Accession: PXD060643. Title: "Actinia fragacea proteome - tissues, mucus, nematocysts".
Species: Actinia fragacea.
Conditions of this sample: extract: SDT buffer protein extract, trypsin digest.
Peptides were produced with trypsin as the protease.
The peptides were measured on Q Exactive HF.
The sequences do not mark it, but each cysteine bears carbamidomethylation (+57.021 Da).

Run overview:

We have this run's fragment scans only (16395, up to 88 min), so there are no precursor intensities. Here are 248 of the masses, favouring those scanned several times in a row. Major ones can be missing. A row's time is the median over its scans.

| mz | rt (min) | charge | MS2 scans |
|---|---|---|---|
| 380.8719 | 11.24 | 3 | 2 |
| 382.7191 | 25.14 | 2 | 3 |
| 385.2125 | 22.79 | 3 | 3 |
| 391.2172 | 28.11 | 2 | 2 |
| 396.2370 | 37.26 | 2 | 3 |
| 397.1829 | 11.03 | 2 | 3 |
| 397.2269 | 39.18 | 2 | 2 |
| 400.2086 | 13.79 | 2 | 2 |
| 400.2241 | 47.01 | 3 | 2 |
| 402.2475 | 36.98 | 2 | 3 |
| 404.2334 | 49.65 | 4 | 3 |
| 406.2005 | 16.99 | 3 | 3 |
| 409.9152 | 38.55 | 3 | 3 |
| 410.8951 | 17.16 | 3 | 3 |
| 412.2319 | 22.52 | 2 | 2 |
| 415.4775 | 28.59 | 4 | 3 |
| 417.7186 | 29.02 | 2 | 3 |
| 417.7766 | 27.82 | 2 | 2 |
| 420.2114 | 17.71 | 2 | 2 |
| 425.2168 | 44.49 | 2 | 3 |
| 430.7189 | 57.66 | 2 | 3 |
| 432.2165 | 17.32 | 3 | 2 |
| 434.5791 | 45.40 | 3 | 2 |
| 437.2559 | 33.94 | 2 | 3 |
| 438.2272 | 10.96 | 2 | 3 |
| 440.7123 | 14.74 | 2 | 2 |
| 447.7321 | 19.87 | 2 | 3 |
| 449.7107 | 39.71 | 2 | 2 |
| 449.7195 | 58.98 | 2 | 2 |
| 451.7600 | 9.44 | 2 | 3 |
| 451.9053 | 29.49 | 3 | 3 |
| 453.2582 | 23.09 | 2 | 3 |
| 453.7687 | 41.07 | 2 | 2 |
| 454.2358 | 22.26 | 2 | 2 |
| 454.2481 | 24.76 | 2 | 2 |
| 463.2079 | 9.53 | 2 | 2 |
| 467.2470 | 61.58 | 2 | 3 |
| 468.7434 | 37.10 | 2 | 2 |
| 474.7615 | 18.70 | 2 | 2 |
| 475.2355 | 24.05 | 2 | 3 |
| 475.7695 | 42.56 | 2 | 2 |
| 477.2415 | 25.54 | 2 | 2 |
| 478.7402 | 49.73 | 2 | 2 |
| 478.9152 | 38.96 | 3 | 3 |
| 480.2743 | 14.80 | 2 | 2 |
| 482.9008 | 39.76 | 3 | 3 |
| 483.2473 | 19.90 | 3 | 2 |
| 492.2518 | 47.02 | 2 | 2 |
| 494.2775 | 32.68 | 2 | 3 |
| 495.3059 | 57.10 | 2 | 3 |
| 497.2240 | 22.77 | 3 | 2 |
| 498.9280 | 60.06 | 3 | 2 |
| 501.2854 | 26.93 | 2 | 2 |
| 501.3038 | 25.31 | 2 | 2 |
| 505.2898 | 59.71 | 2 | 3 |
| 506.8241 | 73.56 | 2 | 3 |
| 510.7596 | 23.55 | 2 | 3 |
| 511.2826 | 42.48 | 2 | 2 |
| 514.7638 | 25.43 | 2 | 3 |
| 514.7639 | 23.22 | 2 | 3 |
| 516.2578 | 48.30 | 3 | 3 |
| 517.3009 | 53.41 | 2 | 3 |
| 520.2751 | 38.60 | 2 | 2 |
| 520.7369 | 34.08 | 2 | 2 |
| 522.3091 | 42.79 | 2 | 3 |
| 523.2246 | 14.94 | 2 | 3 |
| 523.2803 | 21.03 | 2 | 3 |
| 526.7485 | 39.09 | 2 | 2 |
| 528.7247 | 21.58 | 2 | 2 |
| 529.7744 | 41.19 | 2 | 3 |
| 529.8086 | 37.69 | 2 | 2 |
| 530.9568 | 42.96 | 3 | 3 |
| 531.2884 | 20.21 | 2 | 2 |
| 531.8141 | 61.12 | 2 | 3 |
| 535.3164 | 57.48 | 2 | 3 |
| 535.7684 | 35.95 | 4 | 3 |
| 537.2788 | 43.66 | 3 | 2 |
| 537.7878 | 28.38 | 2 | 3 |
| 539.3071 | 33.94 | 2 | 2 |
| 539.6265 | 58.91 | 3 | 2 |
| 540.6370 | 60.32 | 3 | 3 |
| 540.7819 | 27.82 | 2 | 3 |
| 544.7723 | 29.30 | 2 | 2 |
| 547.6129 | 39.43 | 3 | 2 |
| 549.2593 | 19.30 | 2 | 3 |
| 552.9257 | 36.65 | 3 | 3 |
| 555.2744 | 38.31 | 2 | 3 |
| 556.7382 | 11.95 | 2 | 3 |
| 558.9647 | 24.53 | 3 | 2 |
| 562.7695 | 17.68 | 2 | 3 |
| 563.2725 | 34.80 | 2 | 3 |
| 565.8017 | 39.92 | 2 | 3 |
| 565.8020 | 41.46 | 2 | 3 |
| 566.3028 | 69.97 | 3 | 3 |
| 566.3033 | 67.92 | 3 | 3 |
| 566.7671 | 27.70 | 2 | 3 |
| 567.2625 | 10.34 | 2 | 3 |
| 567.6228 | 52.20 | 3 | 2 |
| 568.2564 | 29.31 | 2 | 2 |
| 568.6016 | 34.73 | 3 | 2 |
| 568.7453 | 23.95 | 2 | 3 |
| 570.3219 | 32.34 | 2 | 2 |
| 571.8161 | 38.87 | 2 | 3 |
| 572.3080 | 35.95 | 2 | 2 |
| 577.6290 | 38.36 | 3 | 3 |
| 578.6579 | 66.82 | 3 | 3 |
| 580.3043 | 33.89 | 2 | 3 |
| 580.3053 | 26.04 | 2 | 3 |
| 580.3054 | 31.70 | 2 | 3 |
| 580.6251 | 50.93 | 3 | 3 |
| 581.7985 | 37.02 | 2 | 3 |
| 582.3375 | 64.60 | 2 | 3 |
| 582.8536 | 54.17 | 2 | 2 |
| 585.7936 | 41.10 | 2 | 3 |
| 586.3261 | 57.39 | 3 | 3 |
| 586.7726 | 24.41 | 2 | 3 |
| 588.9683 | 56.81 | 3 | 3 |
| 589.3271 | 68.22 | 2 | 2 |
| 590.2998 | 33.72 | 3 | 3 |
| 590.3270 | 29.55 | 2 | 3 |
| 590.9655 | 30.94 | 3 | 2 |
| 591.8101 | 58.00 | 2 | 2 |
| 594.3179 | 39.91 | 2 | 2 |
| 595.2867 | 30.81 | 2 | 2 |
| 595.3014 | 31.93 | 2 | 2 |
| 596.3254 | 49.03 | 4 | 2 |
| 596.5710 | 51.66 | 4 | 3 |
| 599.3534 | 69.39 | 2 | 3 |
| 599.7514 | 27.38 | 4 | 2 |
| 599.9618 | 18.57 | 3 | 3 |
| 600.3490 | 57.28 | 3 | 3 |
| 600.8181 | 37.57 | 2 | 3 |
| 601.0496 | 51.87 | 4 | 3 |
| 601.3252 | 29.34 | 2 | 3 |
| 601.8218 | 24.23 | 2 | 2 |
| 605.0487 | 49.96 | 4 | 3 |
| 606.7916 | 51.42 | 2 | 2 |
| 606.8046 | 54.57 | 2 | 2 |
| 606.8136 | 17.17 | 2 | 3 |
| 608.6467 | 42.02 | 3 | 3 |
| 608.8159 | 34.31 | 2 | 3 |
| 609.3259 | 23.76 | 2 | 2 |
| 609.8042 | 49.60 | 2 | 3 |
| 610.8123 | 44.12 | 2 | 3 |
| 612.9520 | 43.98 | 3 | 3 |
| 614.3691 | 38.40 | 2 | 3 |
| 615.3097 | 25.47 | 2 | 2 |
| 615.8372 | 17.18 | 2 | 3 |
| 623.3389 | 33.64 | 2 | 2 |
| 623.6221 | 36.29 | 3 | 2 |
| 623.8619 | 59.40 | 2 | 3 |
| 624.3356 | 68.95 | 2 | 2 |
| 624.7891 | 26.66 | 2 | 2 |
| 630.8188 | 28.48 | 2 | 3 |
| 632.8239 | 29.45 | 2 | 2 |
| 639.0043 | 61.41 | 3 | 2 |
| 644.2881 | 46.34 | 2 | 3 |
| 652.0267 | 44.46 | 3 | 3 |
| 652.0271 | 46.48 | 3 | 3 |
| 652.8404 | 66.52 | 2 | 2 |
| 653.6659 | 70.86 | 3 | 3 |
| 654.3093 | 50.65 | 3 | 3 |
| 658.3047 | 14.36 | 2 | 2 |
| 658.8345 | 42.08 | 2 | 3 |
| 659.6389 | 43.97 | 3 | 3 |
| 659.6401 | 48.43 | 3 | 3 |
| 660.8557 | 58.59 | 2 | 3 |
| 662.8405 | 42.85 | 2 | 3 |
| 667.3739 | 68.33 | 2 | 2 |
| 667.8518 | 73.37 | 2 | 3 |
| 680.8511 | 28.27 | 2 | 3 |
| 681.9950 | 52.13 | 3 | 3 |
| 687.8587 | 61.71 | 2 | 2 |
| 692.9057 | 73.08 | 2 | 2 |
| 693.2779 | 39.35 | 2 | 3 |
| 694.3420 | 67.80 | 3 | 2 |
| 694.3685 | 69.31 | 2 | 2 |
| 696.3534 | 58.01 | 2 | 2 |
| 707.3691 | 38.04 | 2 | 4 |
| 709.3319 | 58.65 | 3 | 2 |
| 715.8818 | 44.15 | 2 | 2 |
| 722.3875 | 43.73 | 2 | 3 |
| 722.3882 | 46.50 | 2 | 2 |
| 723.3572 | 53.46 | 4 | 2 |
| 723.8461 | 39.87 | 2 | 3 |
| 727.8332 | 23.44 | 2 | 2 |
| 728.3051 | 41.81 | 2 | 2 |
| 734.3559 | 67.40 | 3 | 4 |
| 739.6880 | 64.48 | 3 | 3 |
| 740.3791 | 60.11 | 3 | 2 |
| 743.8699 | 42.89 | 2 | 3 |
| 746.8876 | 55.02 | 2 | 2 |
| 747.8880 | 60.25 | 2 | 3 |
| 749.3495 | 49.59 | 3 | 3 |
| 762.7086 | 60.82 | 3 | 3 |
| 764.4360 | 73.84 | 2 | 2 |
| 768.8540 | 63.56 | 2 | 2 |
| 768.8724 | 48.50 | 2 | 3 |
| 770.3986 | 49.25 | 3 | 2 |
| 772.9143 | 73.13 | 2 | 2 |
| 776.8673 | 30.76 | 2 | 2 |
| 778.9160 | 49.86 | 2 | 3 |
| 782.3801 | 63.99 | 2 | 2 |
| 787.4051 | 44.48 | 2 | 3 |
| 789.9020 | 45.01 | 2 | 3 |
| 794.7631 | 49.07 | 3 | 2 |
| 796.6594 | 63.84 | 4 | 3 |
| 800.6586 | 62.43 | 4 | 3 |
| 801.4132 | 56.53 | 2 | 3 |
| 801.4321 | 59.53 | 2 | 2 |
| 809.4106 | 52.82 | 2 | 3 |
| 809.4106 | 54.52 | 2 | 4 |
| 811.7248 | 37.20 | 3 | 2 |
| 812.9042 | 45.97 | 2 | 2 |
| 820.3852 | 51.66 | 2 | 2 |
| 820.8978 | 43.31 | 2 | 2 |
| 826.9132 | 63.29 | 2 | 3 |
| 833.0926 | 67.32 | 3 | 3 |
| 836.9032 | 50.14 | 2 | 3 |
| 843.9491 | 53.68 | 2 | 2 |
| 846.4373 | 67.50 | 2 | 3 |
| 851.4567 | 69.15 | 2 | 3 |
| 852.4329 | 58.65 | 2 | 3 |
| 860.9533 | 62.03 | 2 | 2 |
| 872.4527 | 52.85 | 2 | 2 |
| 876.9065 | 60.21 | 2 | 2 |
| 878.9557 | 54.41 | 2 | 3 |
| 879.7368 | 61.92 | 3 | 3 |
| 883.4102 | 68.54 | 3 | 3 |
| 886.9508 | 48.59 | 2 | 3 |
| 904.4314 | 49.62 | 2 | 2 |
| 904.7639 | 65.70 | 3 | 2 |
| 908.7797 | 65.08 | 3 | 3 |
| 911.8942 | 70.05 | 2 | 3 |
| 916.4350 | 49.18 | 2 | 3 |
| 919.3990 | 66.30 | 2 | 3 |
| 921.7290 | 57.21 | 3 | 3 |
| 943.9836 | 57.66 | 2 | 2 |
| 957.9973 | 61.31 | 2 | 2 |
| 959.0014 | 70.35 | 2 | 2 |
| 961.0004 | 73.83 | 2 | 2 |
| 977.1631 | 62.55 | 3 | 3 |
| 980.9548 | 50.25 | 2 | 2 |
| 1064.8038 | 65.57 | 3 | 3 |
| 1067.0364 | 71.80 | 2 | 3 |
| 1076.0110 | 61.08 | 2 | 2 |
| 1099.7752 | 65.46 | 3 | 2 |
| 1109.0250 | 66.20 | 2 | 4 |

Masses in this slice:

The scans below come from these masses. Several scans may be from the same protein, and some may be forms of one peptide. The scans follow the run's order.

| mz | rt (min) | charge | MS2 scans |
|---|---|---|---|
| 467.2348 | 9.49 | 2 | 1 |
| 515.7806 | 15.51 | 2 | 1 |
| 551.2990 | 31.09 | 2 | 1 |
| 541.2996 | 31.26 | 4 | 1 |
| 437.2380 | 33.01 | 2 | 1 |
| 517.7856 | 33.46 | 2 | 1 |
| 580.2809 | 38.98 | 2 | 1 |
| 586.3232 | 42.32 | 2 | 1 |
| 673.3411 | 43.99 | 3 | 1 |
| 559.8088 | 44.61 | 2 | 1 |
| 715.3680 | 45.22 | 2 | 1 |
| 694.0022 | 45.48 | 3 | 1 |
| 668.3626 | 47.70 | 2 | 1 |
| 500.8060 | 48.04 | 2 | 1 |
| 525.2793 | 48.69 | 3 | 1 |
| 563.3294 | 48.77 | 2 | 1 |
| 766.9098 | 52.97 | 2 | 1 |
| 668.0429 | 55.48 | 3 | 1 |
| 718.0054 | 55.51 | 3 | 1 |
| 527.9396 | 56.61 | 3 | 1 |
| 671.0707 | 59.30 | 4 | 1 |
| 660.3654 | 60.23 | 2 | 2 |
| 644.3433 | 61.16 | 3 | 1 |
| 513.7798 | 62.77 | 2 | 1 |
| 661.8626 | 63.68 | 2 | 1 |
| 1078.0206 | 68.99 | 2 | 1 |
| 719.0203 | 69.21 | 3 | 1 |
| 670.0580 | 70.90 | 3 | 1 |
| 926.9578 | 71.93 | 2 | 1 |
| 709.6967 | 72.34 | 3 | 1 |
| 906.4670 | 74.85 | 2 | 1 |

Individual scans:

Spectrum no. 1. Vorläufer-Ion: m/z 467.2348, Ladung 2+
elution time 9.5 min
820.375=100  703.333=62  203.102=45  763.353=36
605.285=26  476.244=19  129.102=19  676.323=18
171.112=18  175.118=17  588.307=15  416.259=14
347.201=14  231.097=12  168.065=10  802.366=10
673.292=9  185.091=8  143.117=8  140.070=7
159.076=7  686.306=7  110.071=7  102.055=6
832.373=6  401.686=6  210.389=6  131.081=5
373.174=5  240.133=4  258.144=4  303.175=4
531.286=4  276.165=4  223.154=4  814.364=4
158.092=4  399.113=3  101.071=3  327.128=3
Assigned peaks: 175.118 -> y1+; 276.165 -> y2+; 347.201 -> y3+; 476.244 -> y4+; 605.285 -> y5+; 676.323 -> y6+; 763.353 -> y7+; 820.375 -> y8+; 171.112 -> b2+; 258.144 -> b3+; 158.092 -> y1-NH3+; 373.174 -> y7-H2O++; 802.366 -> y8-H2O+; 401.686 -> y8-H2O++; 240.133 -> b3-H2O+; 143.117 -> a2+; 131.081 -> int(SA-CO); 159.076 -> int(SA); 102.055 -> imm. E
Potential peptides:
#1 IGSAEEATR | 99%
Source protein: Glyoxylate reductase/hydroxypyruvate reductase (LOC116287637, A0A6P8H3Z9, Actinia tenebrosa)

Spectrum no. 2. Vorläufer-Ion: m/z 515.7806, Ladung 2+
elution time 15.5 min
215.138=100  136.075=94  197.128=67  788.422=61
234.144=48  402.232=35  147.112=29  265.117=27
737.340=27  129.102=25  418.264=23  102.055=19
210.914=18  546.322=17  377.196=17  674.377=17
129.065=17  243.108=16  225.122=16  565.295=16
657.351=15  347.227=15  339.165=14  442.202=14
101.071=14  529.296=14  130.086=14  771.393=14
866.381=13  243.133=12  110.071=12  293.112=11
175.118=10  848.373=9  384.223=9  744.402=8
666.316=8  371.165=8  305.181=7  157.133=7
Assigned peaks: 147.112 -> y1+; 234.144 -> y2+; 347.227 -> y3+; 418.264 -> y4+; 546.322 -> y5+; 674.377 -> y6+; 788.422 -> y7+; 243.133 -> b2+; 129.102 -> y1-H2O+; 130.086 -> y1-NH3+; 529.296 -> y5-NH3+; 657.351 -> y6-NH3+; 771.393 -> y7-NH3+; 225.122 -> b2-H2O+; 339.165 -> b3-H2O+; 666.316 -> b6-H2O+; 102.055 -> a1+; 215.138 -> a2+; 243.108 -> int(NQ); 371.165 -> int(NQQ); 442.202 -> int(NQQA); 101.071 -> imm. Q
Potential peptides:
#1 EINQQALSK | 99%
Source protein: MAGUK p55 subfamily member 6-like isoform X1 (LOC116295784, A0A6P8HW41, Actinia tenebrosa)

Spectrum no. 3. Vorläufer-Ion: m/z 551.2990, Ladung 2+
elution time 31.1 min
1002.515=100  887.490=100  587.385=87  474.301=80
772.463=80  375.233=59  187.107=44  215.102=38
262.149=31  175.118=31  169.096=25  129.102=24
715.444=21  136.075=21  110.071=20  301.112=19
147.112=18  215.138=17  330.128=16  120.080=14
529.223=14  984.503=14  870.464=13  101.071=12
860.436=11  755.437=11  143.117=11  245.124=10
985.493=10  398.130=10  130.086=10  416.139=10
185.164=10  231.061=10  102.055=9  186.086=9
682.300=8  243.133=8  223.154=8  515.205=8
Assigned peaks: 175.118 -> y1+; 262.149 -> y2+; 375.233 -> y3+; 474.301 -> y4+; 587.385 -> y5+; 715.444 -> y6+; 772.463 -> y7+; 887.490 -> y8+; 1002.515 -> y9+; 215.102 -> b2+; 330.128 -> b3+; 515.205 -> b5+; 245.124 -> y2-NH3+; 755.437 -> y7-NH3+; 870.464 -> y8-NH3+; 984.503 -> y9-H2O+; 985.493 -> y9-NH3+; 187.107 -> a2+; 186.086 -> int(GQ); 231.061 -> int(DD); 301.112 -> int(DGQ); 416.139 -> int(DDGQ); 101.071 -> imm. Q
Potential peptides:
#1 VDDGQLVISR | 99%
Source protein: MAGUK p55 subfamily member 6-like isoform X1 (LOC116295784, A0A6P8HW41, Actinia tenebrosa)

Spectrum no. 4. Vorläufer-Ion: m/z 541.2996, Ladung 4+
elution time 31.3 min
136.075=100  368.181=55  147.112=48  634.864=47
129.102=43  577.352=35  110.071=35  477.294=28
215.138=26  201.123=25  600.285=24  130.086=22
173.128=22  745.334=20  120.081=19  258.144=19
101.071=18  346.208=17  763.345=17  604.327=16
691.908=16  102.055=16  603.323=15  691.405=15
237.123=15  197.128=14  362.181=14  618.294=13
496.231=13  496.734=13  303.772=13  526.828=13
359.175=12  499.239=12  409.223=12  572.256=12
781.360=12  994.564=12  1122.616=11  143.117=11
Assigned peaks: 147.112 -> y1+; 346.208 -> y3+; 477.294 -> y9++; 526.828 -> y10++; 577.352 -> y11++; 634.864 -> y12++; 691.405 -> y13++; 618.294 -> b5+; 781.360 -> b6+; 129.102 -> y1-H2O+; 130.086 -> y1-NH3+; 258.144 -> y2-NH3+; 362.181 -> b3-H2O+; 499.239 -> b4-H2O+; 600.285 -> b5-H2O+; 763.345 -> b6-H2O+; 496.231 -> b8-H2O++; 102.055 -> a1+; 215.138 -> a2+; 173.128 -> int(TV-CO); 197.128 -> int(PV); 201.123 -> int(TV); 101.071 -> imm. Q; 110.071 -> imm. H; 136.075 -> imm. Y; 496.734 -> b8-H2O++ iso1; 691.908 -> y13++ iso1
Potential peptides:
#1 ELHHTYLDTVGRPVVVAQK | 90%
Source protein: Dolichyl-diphosphooligosaccharide--protein glycosyltransferase subunit 1 (LOC116290634, A0A6P8HEY9, Actinia tenebrosa)

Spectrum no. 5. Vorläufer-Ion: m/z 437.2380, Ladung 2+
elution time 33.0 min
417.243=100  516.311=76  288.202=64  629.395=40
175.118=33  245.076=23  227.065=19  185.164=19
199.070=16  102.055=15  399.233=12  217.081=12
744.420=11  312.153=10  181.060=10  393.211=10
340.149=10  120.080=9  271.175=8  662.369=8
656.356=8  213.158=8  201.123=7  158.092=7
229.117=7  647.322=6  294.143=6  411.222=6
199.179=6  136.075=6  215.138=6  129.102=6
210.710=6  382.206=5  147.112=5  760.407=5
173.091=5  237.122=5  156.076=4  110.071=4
Assigned peaks: 175.118 -> y1+; 288.202 -> y2+; 417.243 -> y3+; 516.311 -> y4+; 629.395 -> y5+; 744.420 -> y6+; 245.076 -> b2+; 158.092 -> y1-NH3+; 271.175 -> y2-NH3+; 399.233 -> y3-H2O+; 227.065 -> b2-H2O+; 340.149 -> b3-H2O+; 102.055 -> a1+; 217.081 -> a2+; 185.164 -> int(LV-CO); 201.123 -> int(DL-CO); 213.158 -> int(LV); 229.117 -> int(DL)
Potential peptides:
#1 EDLVEIR | 99%
Source protein: 60S acidic ribosomal protein P0 (LOC116299765, A0A6P8IEL0, Actinia tenebrosa)

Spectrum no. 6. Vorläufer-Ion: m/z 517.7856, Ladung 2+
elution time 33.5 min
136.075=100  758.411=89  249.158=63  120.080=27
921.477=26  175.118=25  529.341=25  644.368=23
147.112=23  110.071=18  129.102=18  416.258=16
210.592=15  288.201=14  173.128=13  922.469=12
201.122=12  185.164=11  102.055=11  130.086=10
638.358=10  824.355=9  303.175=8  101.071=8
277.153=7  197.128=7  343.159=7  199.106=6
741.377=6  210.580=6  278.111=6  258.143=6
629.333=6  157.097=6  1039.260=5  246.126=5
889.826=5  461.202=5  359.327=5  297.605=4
Assigned peaks: 175.118 -> y1+; 303.175 -> y2+; 416.258 -> y3+; 529.341 -> y4+; 644.368 -> y5+; 758.411 -> y6+; 921.477 -> y7+; 277.153 -> b2+; 249.158 -> a2+; 278.111 -> int(YN); 343.159 -> int(NDI); 101.071 -> imm. Q; 136.075 -> imm. Y
Potential peptides:
#1 LYNDIIQR | 99%
Source protein: Glyoxylate reductase/hydroxypyruvate reductase (LOC116287637, A0A6P8H3Z9, Actinia tenebrosa)

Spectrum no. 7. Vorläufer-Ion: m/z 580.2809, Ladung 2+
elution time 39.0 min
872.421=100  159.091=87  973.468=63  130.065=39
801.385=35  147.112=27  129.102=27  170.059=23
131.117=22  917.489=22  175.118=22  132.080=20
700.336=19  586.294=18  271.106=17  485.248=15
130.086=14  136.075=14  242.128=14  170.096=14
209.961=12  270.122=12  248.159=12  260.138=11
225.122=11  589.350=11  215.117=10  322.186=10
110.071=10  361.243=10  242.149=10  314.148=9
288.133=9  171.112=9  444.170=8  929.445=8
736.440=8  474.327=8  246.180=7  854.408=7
Assigned peaks: 175.118 -> y1+; 322.186 -> y2+; 485.248 -> y3+; 586.294 -> y4+; 700.336 -> y5+; 801.385 -> y6+; 872.421 -> y7+; 973.468 -> y8+; 288.133 -> b2+; 854.408 -> y7-H2O+; 270.122 -> b2-H2O+; 260.138 -> a2+; 136.075 -> imm. Y; 159.091 -> imm. W
Potential peptides:
#1 WTATNTYFR | 99%
Source protein: DELTA-actitoxin-Aeq1c (LOC116288142, A0A6P8H2W4, Actinia tenebrosa)

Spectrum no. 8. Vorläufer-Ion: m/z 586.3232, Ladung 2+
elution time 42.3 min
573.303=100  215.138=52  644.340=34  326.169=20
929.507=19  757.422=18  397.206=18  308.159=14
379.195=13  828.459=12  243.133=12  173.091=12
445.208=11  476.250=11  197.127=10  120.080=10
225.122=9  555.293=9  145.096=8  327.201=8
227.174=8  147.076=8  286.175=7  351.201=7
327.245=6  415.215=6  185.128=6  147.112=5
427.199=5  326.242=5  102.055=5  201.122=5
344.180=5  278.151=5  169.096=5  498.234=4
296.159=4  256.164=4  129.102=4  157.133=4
Assigned peaks: 147.112 -> y1+; 278.151 -> y2+; 379.195 -> y3+; 476.250 -> y4+; 573.303 -> y5+; 644.340 -> y6+; 757.422 -> y7+; 929.507 -> y9+; 243.133 -> b2+; 415.215 -> b4+; 129.102 -> y1-H2O+; 555.293 -> y5-H2O+; 225.122 -> b2-H2O+; 296.159 -> b3-H2O+; 397.206 -> b4-H2O+; 102.055 -> a1+; 215.138 -> a2+; 286.175 -> a3+; 145.096 -> int(AT-CO); 157.133 -> int(IA-CO); 169.096 -> int(AP); 173.091 -> int(AT); 185.128 -> int(IA); 427.199 -> int(PPTM)
Potential peptides:
#1 EIATLAPPTMK | 45%
#2 EITALAPPTMK | 30%
#3 something unlisted | 25%
The peaks leave doubt about the order of one residue pair.

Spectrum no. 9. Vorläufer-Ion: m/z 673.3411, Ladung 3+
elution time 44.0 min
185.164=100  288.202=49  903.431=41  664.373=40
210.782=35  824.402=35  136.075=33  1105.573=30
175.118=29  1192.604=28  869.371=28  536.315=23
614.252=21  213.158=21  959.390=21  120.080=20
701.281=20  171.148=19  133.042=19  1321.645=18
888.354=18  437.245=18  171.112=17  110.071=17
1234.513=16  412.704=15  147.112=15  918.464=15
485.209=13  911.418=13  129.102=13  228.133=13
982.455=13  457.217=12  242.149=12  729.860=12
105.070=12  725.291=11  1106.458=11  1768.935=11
Assigned peaks: 175.118 -> y1+; 437.245 -> y3+; 536.315 -> y4+; 664.373 -> y5+; 824.402 -> y6+; 412.704 -> y6++; 1105.573 -> y9+; 1192.604 -> y10+; 1321.645 -> y11+; 729.860 -> y12++; 903.431 -> y15++; 213.158 -> b2+; 457.217 -> b8++; 185.164 -> a2+; 228.133 -> int(QV); 485.209 -> int(PSYH); 614.252 -> int(PSYHE); 701.281 -> int(PSYHES); 110.071 -> imm. H; 133.042 -> imm. C(cam); 136.075 -> imm. Y
Potential peptides:
#1 VLPSYHESPALCQVYVR | 99%
Source protein: MAGUK p55 subfamily member 6-like isoform X1 (LOC116295784, A0A6P8HW41, Actinia tenebrosa)
Probable co-eluting peptide: IGAFAYMECSAK/2 at m/z 674.31, with 147.112 -> y1+; 171.112 -> b2+; 242.149 -> b3+; 725.291 -> y6+; 888.354 -> y7+; 959.390 -> y8+; 1106.458 -> y9+; 1234.513 -> y11+

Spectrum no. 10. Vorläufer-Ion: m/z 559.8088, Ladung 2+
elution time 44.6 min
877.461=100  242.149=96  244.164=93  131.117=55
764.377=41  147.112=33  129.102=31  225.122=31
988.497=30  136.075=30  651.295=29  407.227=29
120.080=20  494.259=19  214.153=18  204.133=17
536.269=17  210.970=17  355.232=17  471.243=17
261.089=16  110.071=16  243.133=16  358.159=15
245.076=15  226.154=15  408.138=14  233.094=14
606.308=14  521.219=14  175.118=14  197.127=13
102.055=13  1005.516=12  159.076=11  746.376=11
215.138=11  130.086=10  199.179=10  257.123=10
Assigned peaks: 147.112 -> y1+; 244.164 -> y2+; 407.227 -> y3+; 536.269 -> y4+; 651.295 -> y5+; 764.377 -> y6+; 877.461 -> y7+; 1005.516 -> y8+; 242.149 -> b2+; 355.232 -> b3+; 129.102 -> y1-H2O+; 130.086 -> y1-NH3+; 226.154 -> y2-H2O+; 988.497 -> y8-NH3+; 494.259 -> y8-H2O++; 225.122 -> b2-NH3+; 214.153 -> a2+; 245.076 -> int(DE); 358.159 -> int(LDE); 408.138 -> int(DEY); 471.243 -> int(LLDE); 521.219 -> int(LDEY); 102.055 -> imm. E; 136.075 -> imm. Y
Potential peptides:
#1 IQLLDEYPK | 99%
Source protein: 60S acidic ribosomal protein P0 (LOC116299765, A0A6P8IEL0, Actinia tenebrosa)

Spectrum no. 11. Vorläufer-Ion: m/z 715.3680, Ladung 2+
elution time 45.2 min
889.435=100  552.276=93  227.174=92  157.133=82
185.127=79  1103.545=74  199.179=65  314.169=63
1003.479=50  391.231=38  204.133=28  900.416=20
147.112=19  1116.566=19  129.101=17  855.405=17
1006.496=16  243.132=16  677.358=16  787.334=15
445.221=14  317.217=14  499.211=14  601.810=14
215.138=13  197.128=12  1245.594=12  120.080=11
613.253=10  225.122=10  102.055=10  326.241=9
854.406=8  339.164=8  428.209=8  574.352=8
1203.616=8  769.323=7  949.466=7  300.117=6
Assigned peaks: 147.112 -> y1+; 391.231 -> y3+; 677.358 -> y6+; 889.435 -> y8+; 445.221 -> y8++; 1003.479 -> y9+; 1116.566 -> y10+; 1245.594 -> y11+; 185.127 -> b2+; 314.169 -> b3+; 129.101 -> y1-H2O+; 157.133 -> a2+; 215.138 -> int(IE-CO); 225.122 -> int(IE-H2O); 243.132 -> int(IE); 300.117 -> int(PDS); 499.211 -> int(PDSAQ); 102.055 -> imm. E; 120.080 -> imm. F
Potential peptides:
#1 AIEINPDSAQPFK | 99%
Source protein: Hsc70-interacting protein-like isoform X1 (LOC116288312, A0A6P8H644, Actinia tenebrosa)

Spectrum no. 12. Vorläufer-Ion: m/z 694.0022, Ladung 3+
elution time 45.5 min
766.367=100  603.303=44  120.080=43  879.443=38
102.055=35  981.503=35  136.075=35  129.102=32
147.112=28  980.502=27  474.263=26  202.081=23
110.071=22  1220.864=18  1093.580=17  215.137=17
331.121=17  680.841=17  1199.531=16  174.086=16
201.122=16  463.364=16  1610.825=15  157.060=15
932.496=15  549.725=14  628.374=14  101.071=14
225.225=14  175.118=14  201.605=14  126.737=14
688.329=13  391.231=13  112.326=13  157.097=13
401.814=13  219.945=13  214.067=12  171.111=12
Assigned peaks: 175.118 -> y1+; 474.263 -> y4+; 603.303 -> y5+; 766.367 -> y6+; 879.443 -> y7+; 980.502 -> y8+; 1093.580 -> y9+; 202.081 -> b2+; 331.121 -> b3+; 174.086 -> a2+; 688.329 -> precursor-NH3+++; 171.111 -> int(VA); 215.137 -> int(LT); 102.055 -> imm. E; 110.071 -> imm. H; 120.080 -> imm. F; 136.075 -> imm. Y
Potential peptides:
#1 NSEFDKHELTLYEEVAR | 99%
Source protein: MAGUK p55 subfamily member 6-like isoform X1 (LOC116295784, A0A6P8HW41, Actinia tenebrosa)

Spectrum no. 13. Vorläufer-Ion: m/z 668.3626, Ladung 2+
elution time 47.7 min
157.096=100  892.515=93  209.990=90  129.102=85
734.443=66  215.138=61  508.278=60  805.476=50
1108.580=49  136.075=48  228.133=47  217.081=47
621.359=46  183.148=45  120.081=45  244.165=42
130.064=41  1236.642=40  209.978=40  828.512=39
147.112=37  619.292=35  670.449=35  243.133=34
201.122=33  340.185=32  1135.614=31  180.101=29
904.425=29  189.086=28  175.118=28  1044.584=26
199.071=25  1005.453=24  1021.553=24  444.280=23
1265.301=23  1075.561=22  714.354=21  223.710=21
Assigned peaks: 147.112 -> y1+; 508.278 -> y4+; 621.359 -> y5+; 734.443 -> y6+; 805.476 -> y7+; 892.515 -> y8+; 1021.553 -> y9+; 1108.580 -> y10+; 1236.642 -> y12+; 157.096 -> b2+; 228.133 -> b3+; 444.280 -> y4-CH4SO+; 670.449 -> y6-CH4SO+; 828.512 -> y8-CH4SO+; 1044.584 -> y10-CH4SO+; 129.102 -> a2+; 189.086 -> int(SE-CO); 199.071 -> int(SE-H2O); 215.138 -> int(LT); 217.081 -> int(SE)
Potential peptides:
#1 VGASESALLTM[Oxidation]LK | 99%
Source protein: 60S acidic ribosomal protein P0 (LOC116299765, A0A6P8IEL0, Actinia tenebrosa)

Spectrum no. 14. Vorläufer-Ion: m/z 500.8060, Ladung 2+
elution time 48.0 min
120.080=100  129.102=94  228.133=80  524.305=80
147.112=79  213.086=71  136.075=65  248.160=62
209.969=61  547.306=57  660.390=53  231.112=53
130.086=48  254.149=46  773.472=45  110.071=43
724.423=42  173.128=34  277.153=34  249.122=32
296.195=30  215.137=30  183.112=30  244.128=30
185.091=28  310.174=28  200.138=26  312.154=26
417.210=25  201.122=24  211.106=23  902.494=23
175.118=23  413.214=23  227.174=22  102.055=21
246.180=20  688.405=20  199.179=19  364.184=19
Assigned peaks: 147.112 -> y1+; 246.180 -> y2+; 547.306 -> y5+; 660.390 -> y6+; 773.472 -> y7+; 228.133 -> b2+; 129.102 -> y1-H2O+; 130.086 -> y1-NH3+; 211.106 -> b2-NH3+; 524.305 -> b5-NH3+; 200.138 -> a2+
Potential peptides:
#1 LNIISDVVK | 99%
Source protein: Geranylgeranyl pyrophosphate synthase-like (LOC116295355, A0A6P8HUC6, Actinia tenebrosa)

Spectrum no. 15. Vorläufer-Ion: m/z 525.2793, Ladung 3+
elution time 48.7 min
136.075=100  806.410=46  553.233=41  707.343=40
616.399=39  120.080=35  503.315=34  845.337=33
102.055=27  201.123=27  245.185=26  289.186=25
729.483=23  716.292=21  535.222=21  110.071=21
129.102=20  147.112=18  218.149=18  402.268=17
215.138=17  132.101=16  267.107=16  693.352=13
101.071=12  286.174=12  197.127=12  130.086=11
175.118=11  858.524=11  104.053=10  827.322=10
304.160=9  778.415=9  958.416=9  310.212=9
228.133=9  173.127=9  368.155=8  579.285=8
Assigned peaks: nothing assigned
Potential peptides: unassigned

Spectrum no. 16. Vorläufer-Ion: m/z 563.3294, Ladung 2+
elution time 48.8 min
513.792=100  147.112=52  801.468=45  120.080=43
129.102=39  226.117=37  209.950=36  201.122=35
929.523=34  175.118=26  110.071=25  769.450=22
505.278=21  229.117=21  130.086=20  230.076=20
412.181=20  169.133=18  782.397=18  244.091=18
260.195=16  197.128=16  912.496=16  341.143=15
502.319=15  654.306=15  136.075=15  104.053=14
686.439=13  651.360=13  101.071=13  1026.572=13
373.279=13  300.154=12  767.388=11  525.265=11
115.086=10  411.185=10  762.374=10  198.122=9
Assigned peaks: 147.112 -> y1+; 260.195 -> y2+; 373.279 -> y3+; 502.319 -> y4+; 686.439 -> y6+; 801.468 -> y7+; 929.523 -> y8+; 1026.572 -> y9+; 513.792 -> y9++; 197.128 -> b2+; 129.102 -> y1-H2O+; 130.086 -> y1-NH3+; 912.496 -> y8-NH3+; 505.278 -> y9-NH3++; 169.133 -> a2+; 198.122 -> int(PQ-CO); 226.117 -> int(PQ); 244.091 -> int(QD); 300.154 -> int(DAI); 341.143 -> int(PQD); 412.181 -> int(PQDA); 525.265 -> int(PQDAI); 654.306 -> int(PQDAIE); 101.071 -> imm. Q
Potential peptides:
#1 VPQDAIELLK | 99%
Source protein: Glyoxylate reductase/hydroxypyruvate reductase (LOC116287637, A0A6P8H3Z9, Actinia tenebrosa)

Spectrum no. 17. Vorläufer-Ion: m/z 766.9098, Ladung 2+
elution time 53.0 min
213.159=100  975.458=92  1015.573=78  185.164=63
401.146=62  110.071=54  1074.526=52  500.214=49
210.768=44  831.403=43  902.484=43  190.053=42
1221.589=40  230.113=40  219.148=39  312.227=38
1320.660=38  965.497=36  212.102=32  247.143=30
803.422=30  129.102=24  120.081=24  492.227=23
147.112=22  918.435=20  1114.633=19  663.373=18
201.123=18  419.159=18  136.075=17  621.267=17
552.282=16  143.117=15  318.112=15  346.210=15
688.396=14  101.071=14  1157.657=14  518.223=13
Assigned peaks: 147.112 -> y1+; 492.227 -> y4+; 621.267 -> y5+; 831.403 -> y7+; 918.435 -> y8+; 975.458 -> y9+; 1074.526 -> y10+; 1221.589 -> y11+; 1320.660 -> y12+; 213.159 -> b2+; 312.227 -> b3+; 129.102 -> y1-H2O+; 185.164 -> a2+; 219.148 -> int(VF-CO); 247.143 -> int(VF); 346.210 -> int(VVF); 120.081 -> imm. F
Potential peptides:
#1 IVVFVGSPIESEEK | 90%
Source protein: 26S proteasome non-ATPase regulatory subunit 4 (LOC116298670, A0A6P8I3C8, Actinia tenebrosa)

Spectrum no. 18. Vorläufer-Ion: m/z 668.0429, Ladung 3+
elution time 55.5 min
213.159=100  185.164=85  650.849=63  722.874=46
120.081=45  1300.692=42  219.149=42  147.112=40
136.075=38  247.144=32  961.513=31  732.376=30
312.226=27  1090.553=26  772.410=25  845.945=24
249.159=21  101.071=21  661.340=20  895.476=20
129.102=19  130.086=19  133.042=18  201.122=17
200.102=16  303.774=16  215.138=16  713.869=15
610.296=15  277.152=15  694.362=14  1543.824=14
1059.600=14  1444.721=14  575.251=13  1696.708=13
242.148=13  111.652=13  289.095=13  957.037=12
Relative to scan 17, the neutral mass is about 469.30 Da heavier. Recurring here: scan 17's b2+, b3+ and y1+. Moved by the same mass: scan 17's y4+ to 961.513 (y8+ here), y5+ to 1090.553 (y9+ here), y7+ to 1300.692 (y11+ here), y10+ to 1543.824 (y14+ here).
Assigned peaks: 147.112 -> y1+; 961.513 -> y8+; 1090.553 -> y9+; 1300.692 -> y11+; 650.849 -> y11++; 694.362 -> y12++; 722.874 -> y13++; 1543.824 -> y14+; 772.410 -> y14++; 845.945 -> y15++; 895.476 -> y16++; 213.159 -> b2+; 312.226 -> b3+; 129.102 -> y1-H2O+; 130.086 -> y1-NH3+; 713.869 -> y13-H2O++; 185.164 -> a2+; 219.149 -> int(VF-CO); 247.144 -> int(VF); 120.081 -> imm. F
Potential peptides:
#1 IVVFVGSPIESEEKEIVK | 99%
Source protein: 26S proteasome non-ATPase regulatory subunit 4 (LOC116298670, A0A6P8I3C8, Actinia tenebrosa)

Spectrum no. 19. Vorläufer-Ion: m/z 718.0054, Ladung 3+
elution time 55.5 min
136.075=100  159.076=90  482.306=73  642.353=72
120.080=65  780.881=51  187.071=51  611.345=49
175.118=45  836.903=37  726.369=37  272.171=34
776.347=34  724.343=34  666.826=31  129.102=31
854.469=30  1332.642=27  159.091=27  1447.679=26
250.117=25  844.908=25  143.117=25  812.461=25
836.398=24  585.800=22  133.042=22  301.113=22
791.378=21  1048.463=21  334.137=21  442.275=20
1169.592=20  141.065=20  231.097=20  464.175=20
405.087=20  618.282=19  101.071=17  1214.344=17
Assigned peaks: nothing assigned
Potential peptides: unknown

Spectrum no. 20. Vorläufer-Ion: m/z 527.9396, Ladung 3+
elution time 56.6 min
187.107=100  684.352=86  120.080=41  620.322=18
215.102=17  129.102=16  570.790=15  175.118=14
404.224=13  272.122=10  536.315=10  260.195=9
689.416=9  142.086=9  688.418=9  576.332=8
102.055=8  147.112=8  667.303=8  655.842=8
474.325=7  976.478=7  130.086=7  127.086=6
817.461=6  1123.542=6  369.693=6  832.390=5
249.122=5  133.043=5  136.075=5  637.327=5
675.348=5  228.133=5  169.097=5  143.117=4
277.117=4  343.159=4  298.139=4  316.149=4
Assigned peaks: 175.118 -> y1+; 536.315 -> y4+; 404.224 -> y6++; 570.790 -> y9++; 620.322 -> y10++; 655.842 -> y11++; 684.352 -> y12++; 215.102 -> b2+; 272.122 -> b3+; 343.159 -> b4+; 976.478 -> y8-NH3+; 1123.542 -> y9-NH3+; 675.348 -> y12-H2O++; 187.107 -> a2+; 228.133 -> int(VGA); 120.080 -> imm. F
Potential peptides:
#1 DVGAVFADRDTLFR | 99%
Source protein: Glyoxylate reductase/hydroxypyruvate reductase (LOC116287637, A0A6P8H3Z9, Actinia tenebrosa)

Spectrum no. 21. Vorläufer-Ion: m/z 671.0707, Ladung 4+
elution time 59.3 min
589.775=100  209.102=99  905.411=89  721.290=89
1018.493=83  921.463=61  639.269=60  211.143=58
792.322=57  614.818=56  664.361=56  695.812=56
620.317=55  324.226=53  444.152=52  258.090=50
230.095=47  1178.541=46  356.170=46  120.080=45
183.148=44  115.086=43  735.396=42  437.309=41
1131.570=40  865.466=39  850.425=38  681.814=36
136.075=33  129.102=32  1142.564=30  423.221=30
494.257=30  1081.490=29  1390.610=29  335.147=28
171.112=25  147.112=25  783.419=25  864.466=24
Assigned peaks: 147.112 -> y1+; 423.221 -> y3+; 494.257 -> y4+; 664.361 -> y6+; 735.396 -> y7+; 850.425 -> y8+; 921.463 -> y9+; 1081.490 -> y10+; 1178.541 -> y11+; 589.775 -> y11++; 209.102 -> b2+; 356.170 -> b3+; 721.290 -> b6+; 639.269 -> b11++; 1390.610 -> b12+; 695.812 -> b12++; 129.102 -> y1-H2O+; 171.112 -> int(GL); 183.148 -> int(IP-CO); 211.143 -> int(IP); 230.095 -> int(PC-CO); 258.090 -> int(PC); 324.226 -> int(LIP); 444.152 -> int(PCAD); 120.080 -> imm. F; 136.075 -> imm. Y
Potential peptides:
#1 AHFSYDPTKDDLIPCADAGLAFEK | 99%
Source protein: MAGUK p55 subfamily member 6-like isoform X1 (LOC116295784, A0A6P8HW41, Actinia tenebrosa)

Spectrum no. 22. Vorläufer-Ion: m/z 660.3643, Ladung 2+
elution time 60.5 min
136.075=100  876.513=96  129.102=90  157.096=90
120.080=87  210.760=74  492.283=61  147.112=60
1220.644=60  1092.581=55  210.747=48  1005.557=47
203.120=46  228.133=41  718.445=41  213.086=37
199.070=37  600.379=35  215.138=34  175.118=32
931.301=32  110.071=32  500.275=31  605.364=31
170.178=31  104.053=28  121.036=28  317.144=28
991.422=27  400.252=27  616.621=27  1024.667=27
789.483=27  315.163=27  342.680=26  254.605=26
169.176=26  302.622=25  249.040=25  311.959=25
Against scan 13, the neutral mass is about 16.00 Da lighter. Shared peaks include scan 13's b2+, b3+ and y1+. Shifted by that mass: scan 13's y4+ to 492.283, y5+ to 605.364, y6+ to 718.445, y7+ to 789.483, y8+ to 876.513.
Assigned peaks: 147.112 -> y1+; 492.283 -> y4+; 605.364 -> y5+; 718.445 -> y6+; 789.483 -> y7+; 876.513 -> y8+; 1005.557 -> y9+; 1092.581 -> y10+; 1220.644 -> y12+; 157.096 -> b2+; 228.133 -> b3+; 315.163 -> b4+; 129.102 -> a2+; 215.138 -> int(LT); 104.053 -> imm. M
Potential peptides:
#1 VGASESALLTMLK | 99%
Source protein: 60S acidic ribosomal protein P0 (LOC116299765, A0A6P8IEL0, Actinia tenebrosa)

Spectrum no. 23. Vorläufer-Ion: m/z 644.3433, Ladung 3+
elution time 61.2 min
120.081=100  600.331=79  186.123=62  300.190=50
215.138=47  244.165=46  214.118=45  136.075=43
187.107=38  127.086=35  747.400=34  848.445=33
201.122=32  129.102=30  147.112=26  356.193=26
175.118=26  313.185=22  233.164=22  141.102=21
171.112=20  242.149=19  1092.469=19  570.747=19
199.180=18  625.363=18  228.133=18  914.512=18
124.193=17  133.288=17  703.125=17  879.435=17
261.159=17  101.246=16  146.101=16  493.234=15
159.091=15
Assigned peaks: 147.112 -> y1+; 600.331 -> y5+; 747.400 -> y6+; 848.445 -> y7+; 214.118 -> b2+; 356.193 -> b4+; 625.363 -> b7+; 129.102 -> y1-H2O+; 186.123 -> a2+; 242.149 -> int(VAA); 313.185 -> int(AAVA); 120.081 -> imm. F
Potential peptides:
#1 NVAAVAVETDITFPQVEK | 90%
Source protein: 60S acidic ribosomal protein P0 (LOC116299765, A0A6P8IEL0, Actinia tenebrosa)

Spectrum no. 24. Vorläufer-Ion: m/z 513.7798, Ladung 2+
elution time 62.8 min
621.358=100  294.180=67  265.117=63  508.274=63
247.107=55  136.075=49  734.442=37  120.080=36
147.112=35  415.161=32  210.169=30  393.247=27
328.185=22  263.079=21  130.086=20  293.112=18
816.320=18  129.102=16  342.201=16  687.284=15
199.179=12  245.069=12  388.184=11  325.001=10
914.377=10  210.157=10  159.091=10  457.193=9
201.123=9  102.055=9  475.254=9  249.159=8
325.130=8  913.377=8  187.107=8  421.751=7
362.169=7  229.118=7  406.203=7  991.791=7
Assigned peaks: 147.112 -> y1+; 294.180 -> y2+; 393.247 -> y3+; 508.274 -> y4+; 621.358 -> y5+; 734.442 -> y6+; 293.112 -> b2+; 129.102 -> y1-H2O+; 130.086 -> y1-NH3+; 388.184 -> b3-H2O+; 102.055 -> a1+; 265.117 -> a2+; 201.123 -> int(LD-CO); 229.118 -> int(LD); 328.185 -> int(LDV); 342.201 -> int(ILD); 362.169 -> int(DVF); 475.254 -> int(LDVF); 120.080 -> imm. F; 136.075 -> imm. Y
Potential peptides:
#1 EYILDVFK | 99%
Source protein: Tyrosine--tRNA ligase (LOC116287683, A0A6P8H3S1, Actinia tenebrosa)

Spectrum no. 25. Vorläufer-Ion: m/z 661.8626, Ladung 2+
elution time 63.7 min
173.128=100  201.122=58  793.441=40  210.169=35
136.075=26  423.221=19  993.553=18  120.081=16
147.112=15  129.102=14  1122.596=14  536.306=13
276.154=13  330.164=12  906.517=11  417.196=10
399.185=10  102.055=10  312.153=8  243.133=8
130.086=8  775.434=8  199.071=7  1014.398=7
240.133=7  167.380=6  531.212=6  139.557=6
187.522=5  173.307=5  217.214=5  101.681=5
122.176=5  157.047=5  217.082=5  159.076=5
Assigned peaks: 147.112 -> y1+; 276.154 -> y2+; 423.221 -> y3+; 536.306 -> y4+; 793.441 -> y7+; 906.517 -> y8+; 993.553 -> y9+; 1122.596 -> y10+; 201.122 -> b2+; 330.164 -> b3+; 417.196 -> b4+; 129.102 -> y1-H2O+; 130.086 -> y1-NH3+; 775.434 -> y7-H2O+; 312.153 -> b3-H2O+; 399.185 -> b4-H2O+; 173.128 -> a2+; 159.076 -> int(GT); 199.071 -> int(ES-H2O); 217.082 -> int(ES); 243.133 -> int(LE); 102.055 -> imm. E; 120.081 -> imm. F
Potential peptides:
#1 SLESIGTVLFEK | 99%
Source protein: Cholesterol side-chain cleavage enzyme, mitochondrial (LOC116299173, A0A6P8I8V3, Actinia tenebrosa)

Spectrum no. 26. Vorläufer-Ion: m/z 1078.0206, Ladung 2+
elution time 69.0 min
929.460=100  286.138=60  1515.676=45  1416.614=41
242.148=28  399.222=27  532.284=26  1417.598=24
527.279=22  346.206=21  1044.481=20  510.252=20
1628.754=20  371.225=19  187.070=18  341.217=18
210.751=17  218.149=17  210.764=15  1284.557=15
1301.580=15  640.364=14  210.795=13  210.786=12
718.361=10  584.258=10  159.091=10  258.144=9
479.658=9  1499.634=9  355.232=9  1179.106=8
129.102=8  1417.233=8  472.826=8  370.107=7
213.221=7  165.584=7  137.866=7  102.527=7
Assigned peaks: 218.149 -> y2+; 346.206 -> y3+; 532.284 -> y4+; 718.361 -> y5+; 929.460 -> y7+; 1044.481 -> y8+; 1301.580 -> y10+; 1416.614 -> y11+; 1515.676 -> y12+; 1628.754 -> y13+; 187.070 -> b2+; 286.138 -> b3+; 399.222 -> b4+; 527.279 -> b5+; 640.364 -> b6+; 129.102 -> y1-H2O+; 1284.557 -> y10-NH3+; 510.252 -> b5-NH3+; 258.144 -> a3+; 371.225 -> a4+; 242.148 -> int(LQ); 341.217 -> int(VLQ); 355.232 -> int(LQI); 584.258 -> int(PNWW); 159.091 -> imm. W
Potential peptides:
#1 GEVLQIVDQEDPNWWQAK | 90%
Source protein: MAGUK p55 subfamily member 6-like isoform X1 (LOC116295784, A0A6P8HW41, Actinia tenebrosa)

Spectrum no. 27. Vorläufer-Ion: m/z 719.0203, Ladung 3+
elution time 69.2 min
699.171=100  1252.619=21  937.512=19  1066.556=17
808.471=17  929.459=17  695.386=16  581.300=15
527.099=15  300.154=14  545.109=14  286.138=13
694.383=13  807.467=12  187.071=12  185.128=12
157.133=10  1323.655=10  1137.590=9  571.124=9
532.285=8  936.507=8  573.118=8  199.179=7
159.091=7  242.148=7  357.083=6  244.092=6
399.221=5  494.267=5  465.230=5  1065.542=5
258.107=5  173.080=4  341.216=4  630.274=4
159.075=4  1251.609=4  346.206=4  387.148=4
Same neutral mass as scan 26, in a different charge state and at about the same time. Recurring here: that scan's b2+, b3+, b4+, y3+, y4+ and y7+.
Assigned peaks: 346.206 -> y3+; 532.285 -> y4+; 929.459 -> y7+; 465.230 -> y7++; 187.071 -> b2+; 286.138 -> b3+; 399.221 -> b4+; 159.075 -> a2+; 159.091 -> imm. W
Potential peptides:
#1 GEVLQIVDQEDPNWWQAK | 90%
Source protein: MAGUK p55 subfamily member 6-like isoform X1 (LOC116295784, A0A6P8HW41, Actinia tenebrosa)

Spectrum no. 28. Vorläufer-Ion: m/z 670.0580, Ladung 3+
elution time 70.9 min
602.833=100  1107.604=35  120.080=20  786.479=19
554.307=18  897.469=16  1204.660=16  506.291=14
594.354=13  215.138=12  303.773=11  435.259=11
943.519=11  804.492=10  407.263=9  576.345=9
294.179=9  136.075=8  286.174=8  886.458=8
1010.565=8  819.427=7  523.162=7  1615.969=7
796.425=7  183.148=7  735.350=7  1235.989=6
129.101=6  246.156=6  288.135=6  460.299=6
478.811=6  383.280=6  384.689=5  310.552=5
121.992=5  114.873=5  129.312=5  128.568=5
Assigned peaks: 554.307 -> y4+; 796.425 -> y6+; 897.469 -> y7+; 1010.565 -> y8+; 1107.604 -> y9+; 1204.660 -> y10+; 602.833 -> y10++; 594.354 -> b6+; 804.492 -> b8+; 435.259 -> b4-NH3+; 506.291 -> b5-NH3+; 576.345 -> b6-H2O+; 786.479 -> b8-H2O+; 215.138 -> int(LT)
Potential peptides:
#1 QPLLAAPLPPLTEIIHER | 90%
Source protein: Isoleucine--tRNA ligase, cytoplasmic (LOC116286646, A0A6P8GZZ4, Actinia tenebrosa)

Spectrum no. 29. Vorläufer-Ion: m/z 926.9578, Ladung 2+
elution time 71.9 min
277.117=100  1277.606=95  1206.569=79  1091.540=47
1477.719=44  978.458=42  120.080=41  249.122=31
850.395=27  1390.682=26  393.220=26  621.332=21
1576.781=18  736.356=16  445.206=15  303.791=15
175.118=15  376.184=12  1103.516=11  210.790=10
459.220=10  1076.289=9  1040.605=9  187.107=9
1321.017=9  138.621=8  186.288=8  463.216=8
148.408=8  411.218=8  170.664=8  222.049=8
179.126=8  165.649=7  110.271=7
Assigned peaks: 175.118 -> y1+; 393.220 -> y3+; 621.332 -> y5+; 736.356 -> y6+; 850.395 -> y7+; 978.458 -> y8+; 1091.540 -> y9+; 1206.569 -> y10+; 1277.606 -> y11+; 1390.682 -> y12+; 1477.719 -> y13+; 1576.781 -> y14+; 277.117 -> b2+; 376.184 -> b3+; 463.216 -> b4+; 445.206 -> b4-H2O+; 249.122 -> a2+; 187.107 -> int(VS); 120.080 -> imm. F
Potential peptides:
#1 FEVSLADLQNDEVAFR | 99%
Source protein: Small ribosomal subunit protein eS1 (LOC116287354, A0A6P8H362, Actinia tenebrosa)

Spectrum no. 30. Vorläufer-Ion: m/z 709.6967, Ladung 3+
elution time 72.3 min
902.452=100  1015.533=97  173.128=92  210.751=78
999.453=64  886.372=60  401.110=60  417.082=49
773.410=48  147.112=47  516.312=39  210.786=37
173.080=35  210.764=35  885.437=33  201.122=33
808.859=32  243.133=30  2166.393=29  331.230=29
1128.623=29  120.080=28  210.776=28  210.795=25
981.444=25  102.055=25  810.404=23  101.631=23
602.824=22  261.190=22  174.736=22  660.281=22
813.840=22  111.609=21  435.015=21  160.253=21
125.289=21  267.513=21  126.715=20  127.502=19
Assigned peaks: 147.112 -> y1+; 331.230 -> y3+; 516.312 -> y5+; 773.410 -> y7+; 902.452 -> y8+; 1015.533 -> y9+; 1128.623 -> y10+; 201.122 -> b2+; 886.372 -> b9+; 999.453 -> b10+; 885.437 -> y8-NH3+; 981.444 -> b10-H2O+; 173.128 -> a2+; 243.133 -> int(LE); 102.055 -> imm. E
Potential peptides:
#1 SLDDPETAGLILEEQANALK | 90%
Source protein: MAGUK p55 subfamily member 6-like isoform X1 (LOC116295784, A0A6P8HW41, Actinia tenebrosa)

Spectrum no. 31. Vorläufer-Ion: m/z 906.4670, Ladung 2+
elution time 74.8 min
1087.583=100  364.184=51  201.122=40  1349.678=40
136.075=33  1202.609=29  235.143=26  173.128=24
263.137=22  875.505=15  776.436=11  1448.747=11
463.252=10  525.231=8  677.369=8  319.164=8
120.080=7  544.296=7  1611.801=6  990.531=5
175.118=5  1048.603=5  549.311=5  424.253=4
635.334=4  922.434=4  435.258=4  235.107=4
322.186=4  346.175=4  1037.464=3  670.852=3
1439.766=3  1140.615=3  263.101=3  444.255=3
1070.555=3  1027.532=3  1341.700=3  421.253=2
Assigned peaks: 175.118 -> y1+; 322.186 -> y2+; 421.253 -> y3+; 549.311 -> y4+; 677.369 -> y5+; 776.436 -> y6+; 875.505 -> y7+; 990.531 -> y8+; 1087.583 -> y9+; 544.296 -> y9++; 1202.609 -> y10+; 1349.678 -> y11+; 1448.747 -> y12+; 1611.801 -> y13+; 201.122 -> b2+; 364.184 -> b3+; 463.252 -> b4+; 1070.555 -> y9-NH3+; 346.175 -> b3-H2O+; 173.128 -> a2+; 435.258 -> a4+; 235.107 -> int(FD-CO); 235.143 -> int(VY-CO); 263.101 -> int(FD); 263.137 -> int(VY); 525.231 -> int(YVFD); 120.080 -> imm. F; 136.075 -> imm. Y
Potential peptides:
#1 TVYVFDPDVVQQVFR | 99%
Source protein: Cholesterol side-chain cleavage enzyme, mitochondrial (LOC116299173, A0A6P8I8V3, Actinia tenebrosa)

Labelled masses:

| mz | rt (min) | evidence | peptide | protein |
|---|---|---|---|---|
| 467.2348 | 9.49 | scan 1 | IGSAEEATR | Glyoxylate reductase/hydroxypyruvate reductase (A0A6P8H3Z9) |
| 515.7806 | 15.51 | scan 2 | EINQQALSK | MAGUK p55 subfamily member 6-like isoform X1 (A0A6P8HW41) |
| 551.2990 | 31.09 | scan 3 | VDDGQLVISR | MAGUK p55 subfamily member 6-like isoform X1 (A0A6P8HW41) |
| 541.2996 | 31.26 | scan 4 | ELHHTYLDTVGRPVVVAQK | Dolichyl-diphosphooligosaccharide--protein glycosyltransferase subunit 1 (A0A6P8HEY9) |
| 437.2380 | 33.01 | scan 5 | EDLVEIR | 60S acidic ribosomal protein P0 (A0A6P8IEL0) |
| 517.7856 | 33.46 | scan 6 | LYNDIIQR | Glyoxylate reductase/hydroxypyruvate reductase (A0A6P8H3Z9) |
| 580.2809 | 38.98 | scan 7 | WTATNTYFR | DELTA-actitoxin-Aeq1c (A0A6P8H2W4) |
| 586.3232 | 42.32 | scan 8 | EIATLAPPTMK (only a guess) | - |
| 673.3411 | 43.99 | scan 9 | VLPSYHESPALCQVYVR | MAGUK p55 subfamily member 6-like isoform X1 (A0A6P8HW41) |
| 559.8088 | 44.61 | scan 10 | IQLLDEYPK | 60S acidic ribosomal protein P0 (A0A6P8IEL0) |
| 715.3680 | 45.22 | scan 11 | AIEINPDSAQPFK | Hsc70-interacting protein-like isoform X1 (A0A6P8H644) |
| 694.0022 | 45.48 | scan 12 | NSEFDKHELTLYEEVAR | MAGUK p55 subfamily member 6-like isoform X1 (A0A6P8HW41) |
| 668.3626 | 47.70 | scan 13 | VGASESALLTM[Oxidation]LK | 60S acidic ribosomal protein P0 (A0A6P8IEL0) |
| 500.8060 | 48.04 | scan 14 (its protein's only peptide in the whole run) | LNIISDVVK | Geranylgeranyl pyrophosphate synthase-like (A0A6P8HUC6) (rests on one peptide) |
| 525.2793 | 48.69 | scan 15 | unlabelled | - |
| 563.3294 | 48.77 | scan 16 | VPQDAIELLK | Glyoxylate reductase/hydroxypyruvate reductase (A0A6P8H3Z9) |
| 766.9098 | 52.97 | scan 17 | IVVFVGSPIESEEK | 26S proteasome non-ATPase regulatory subunit 4 (A0A6P8I3C8) |
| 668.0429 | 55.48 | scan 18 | IVVFVGSPIESEEKEIVK | 26S proteasome non-ATPase regulatory subunit 4 (A0A6P8I3C8) |
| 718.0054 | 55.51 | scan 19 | unlabelled | - |
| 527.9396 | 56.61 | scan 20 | DVGAVFADRDTLFR | Glyoxylate reductase/hydroxypyruvate reductase (A0A6P8H3Z9) |
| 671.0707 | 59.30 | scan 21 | AHFSYDPTKDDLIPCADAGLAFEK | MAGUK p55 subfamily member 6-like isoform X1 (A0A6P8HW41) |
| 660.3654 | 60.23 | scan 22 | VGASESALLTMLK | 60S acidic ribosomal protein P0 (A0A6P8IEL0) |
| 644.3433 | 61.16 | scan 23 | NVAAVAVETDITFPQVEK | 60S acidic ribosomal protein P0 (A0A6P8IEL0) |
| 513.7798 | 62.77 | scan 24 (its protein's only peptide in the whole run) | EYILDVFK | Tyrosine--tRNA ligase (A0A6P8H3S1) (rests on one peptide) |
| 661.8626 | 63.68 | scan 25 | SLESIGTVLFEK | Cholesterol side-chain cleavage enzyme, mitochondrial (A0A6P8I8V3) |
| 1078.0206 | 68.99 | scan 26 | GEVLQIVDQEDPNWWQAK | MAGUK p55 subfamily member 6-like isoform X1 (A0A6P8HW41) |
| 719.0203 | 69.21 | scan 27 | GEVLQIVDQEDPNWWQAK | MAGUK p55 subfamily member 6-like isoform X1 (A0A6P8HW41) |
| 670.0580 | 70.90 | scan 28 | QPLLAAPLPPLTEIIHER | Isoleucine--tRNA ligase, cytoplasmic (A0A6P8GZZ4) |
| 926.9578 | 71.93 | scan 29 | FEVSLADLQNDEVAFR | Small ribosomal subunit protein eS1 (A0A6P8H362) |
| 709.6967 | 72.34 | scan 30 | SLDDPETAGLILEEQANALK | MAGUK p55 subfamily member 6-like isoform X1 (A0A6P8HW41) |
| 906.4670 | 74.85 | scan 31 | TVYVFDPDVVQQVFR | Cholesterol side-chain cleavage enzyme, mitochondrial (A0A6P8I8V3) |

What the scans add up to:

- Scans 1, 6, 16 and 20: 4 peptides of Glyoxylate reductase/hydroxypyruvate reductase (LOC116287637, A0A6P8H3Z9, Actinia tenebrosa). These scans cover residues 11-20, 176-183, 189-202 and 289-297 of its 323 residues.
- Scans 2, 3, 9, 12, 21, 26, 27 and 30: 7 peptides of MAGUK p55 subfamily member 6-like isoform X1 (LOC116295784, A0A6P8HW41, Actinia tenebrosa). These scans cover residues 22-41, 159-168, 217-275, 325-341 and 475-483 of its 549 residues.
- Scans 5, 10, 13, 22 and 23: 4 peptides of 60S acidic ribosomal protein P0 (LOC116299765, A0A6P8IEL0, Actinia tenebrosa). These scans cover residues 18-26, 93-99, 167-179 and 247-264 of its 317 residues.
- Scans 17 and 18: 2 peptides of 26S proteasome non-ATPase regulatory subunit 4 (LOC116298670, A0A6P8I3C8, Actinia tenebrosa). These scans cover residues 108-125 of its 401 residues.
- Scans 25 and 31: 2 peptides of Cholesterol side-chain cleavage enzyme, mitochondrial (LOC116299173, A0A6P8I8V3, Actinia tenebrosa). These scans cover residues 97-111 and 205-216 of its 516 residues.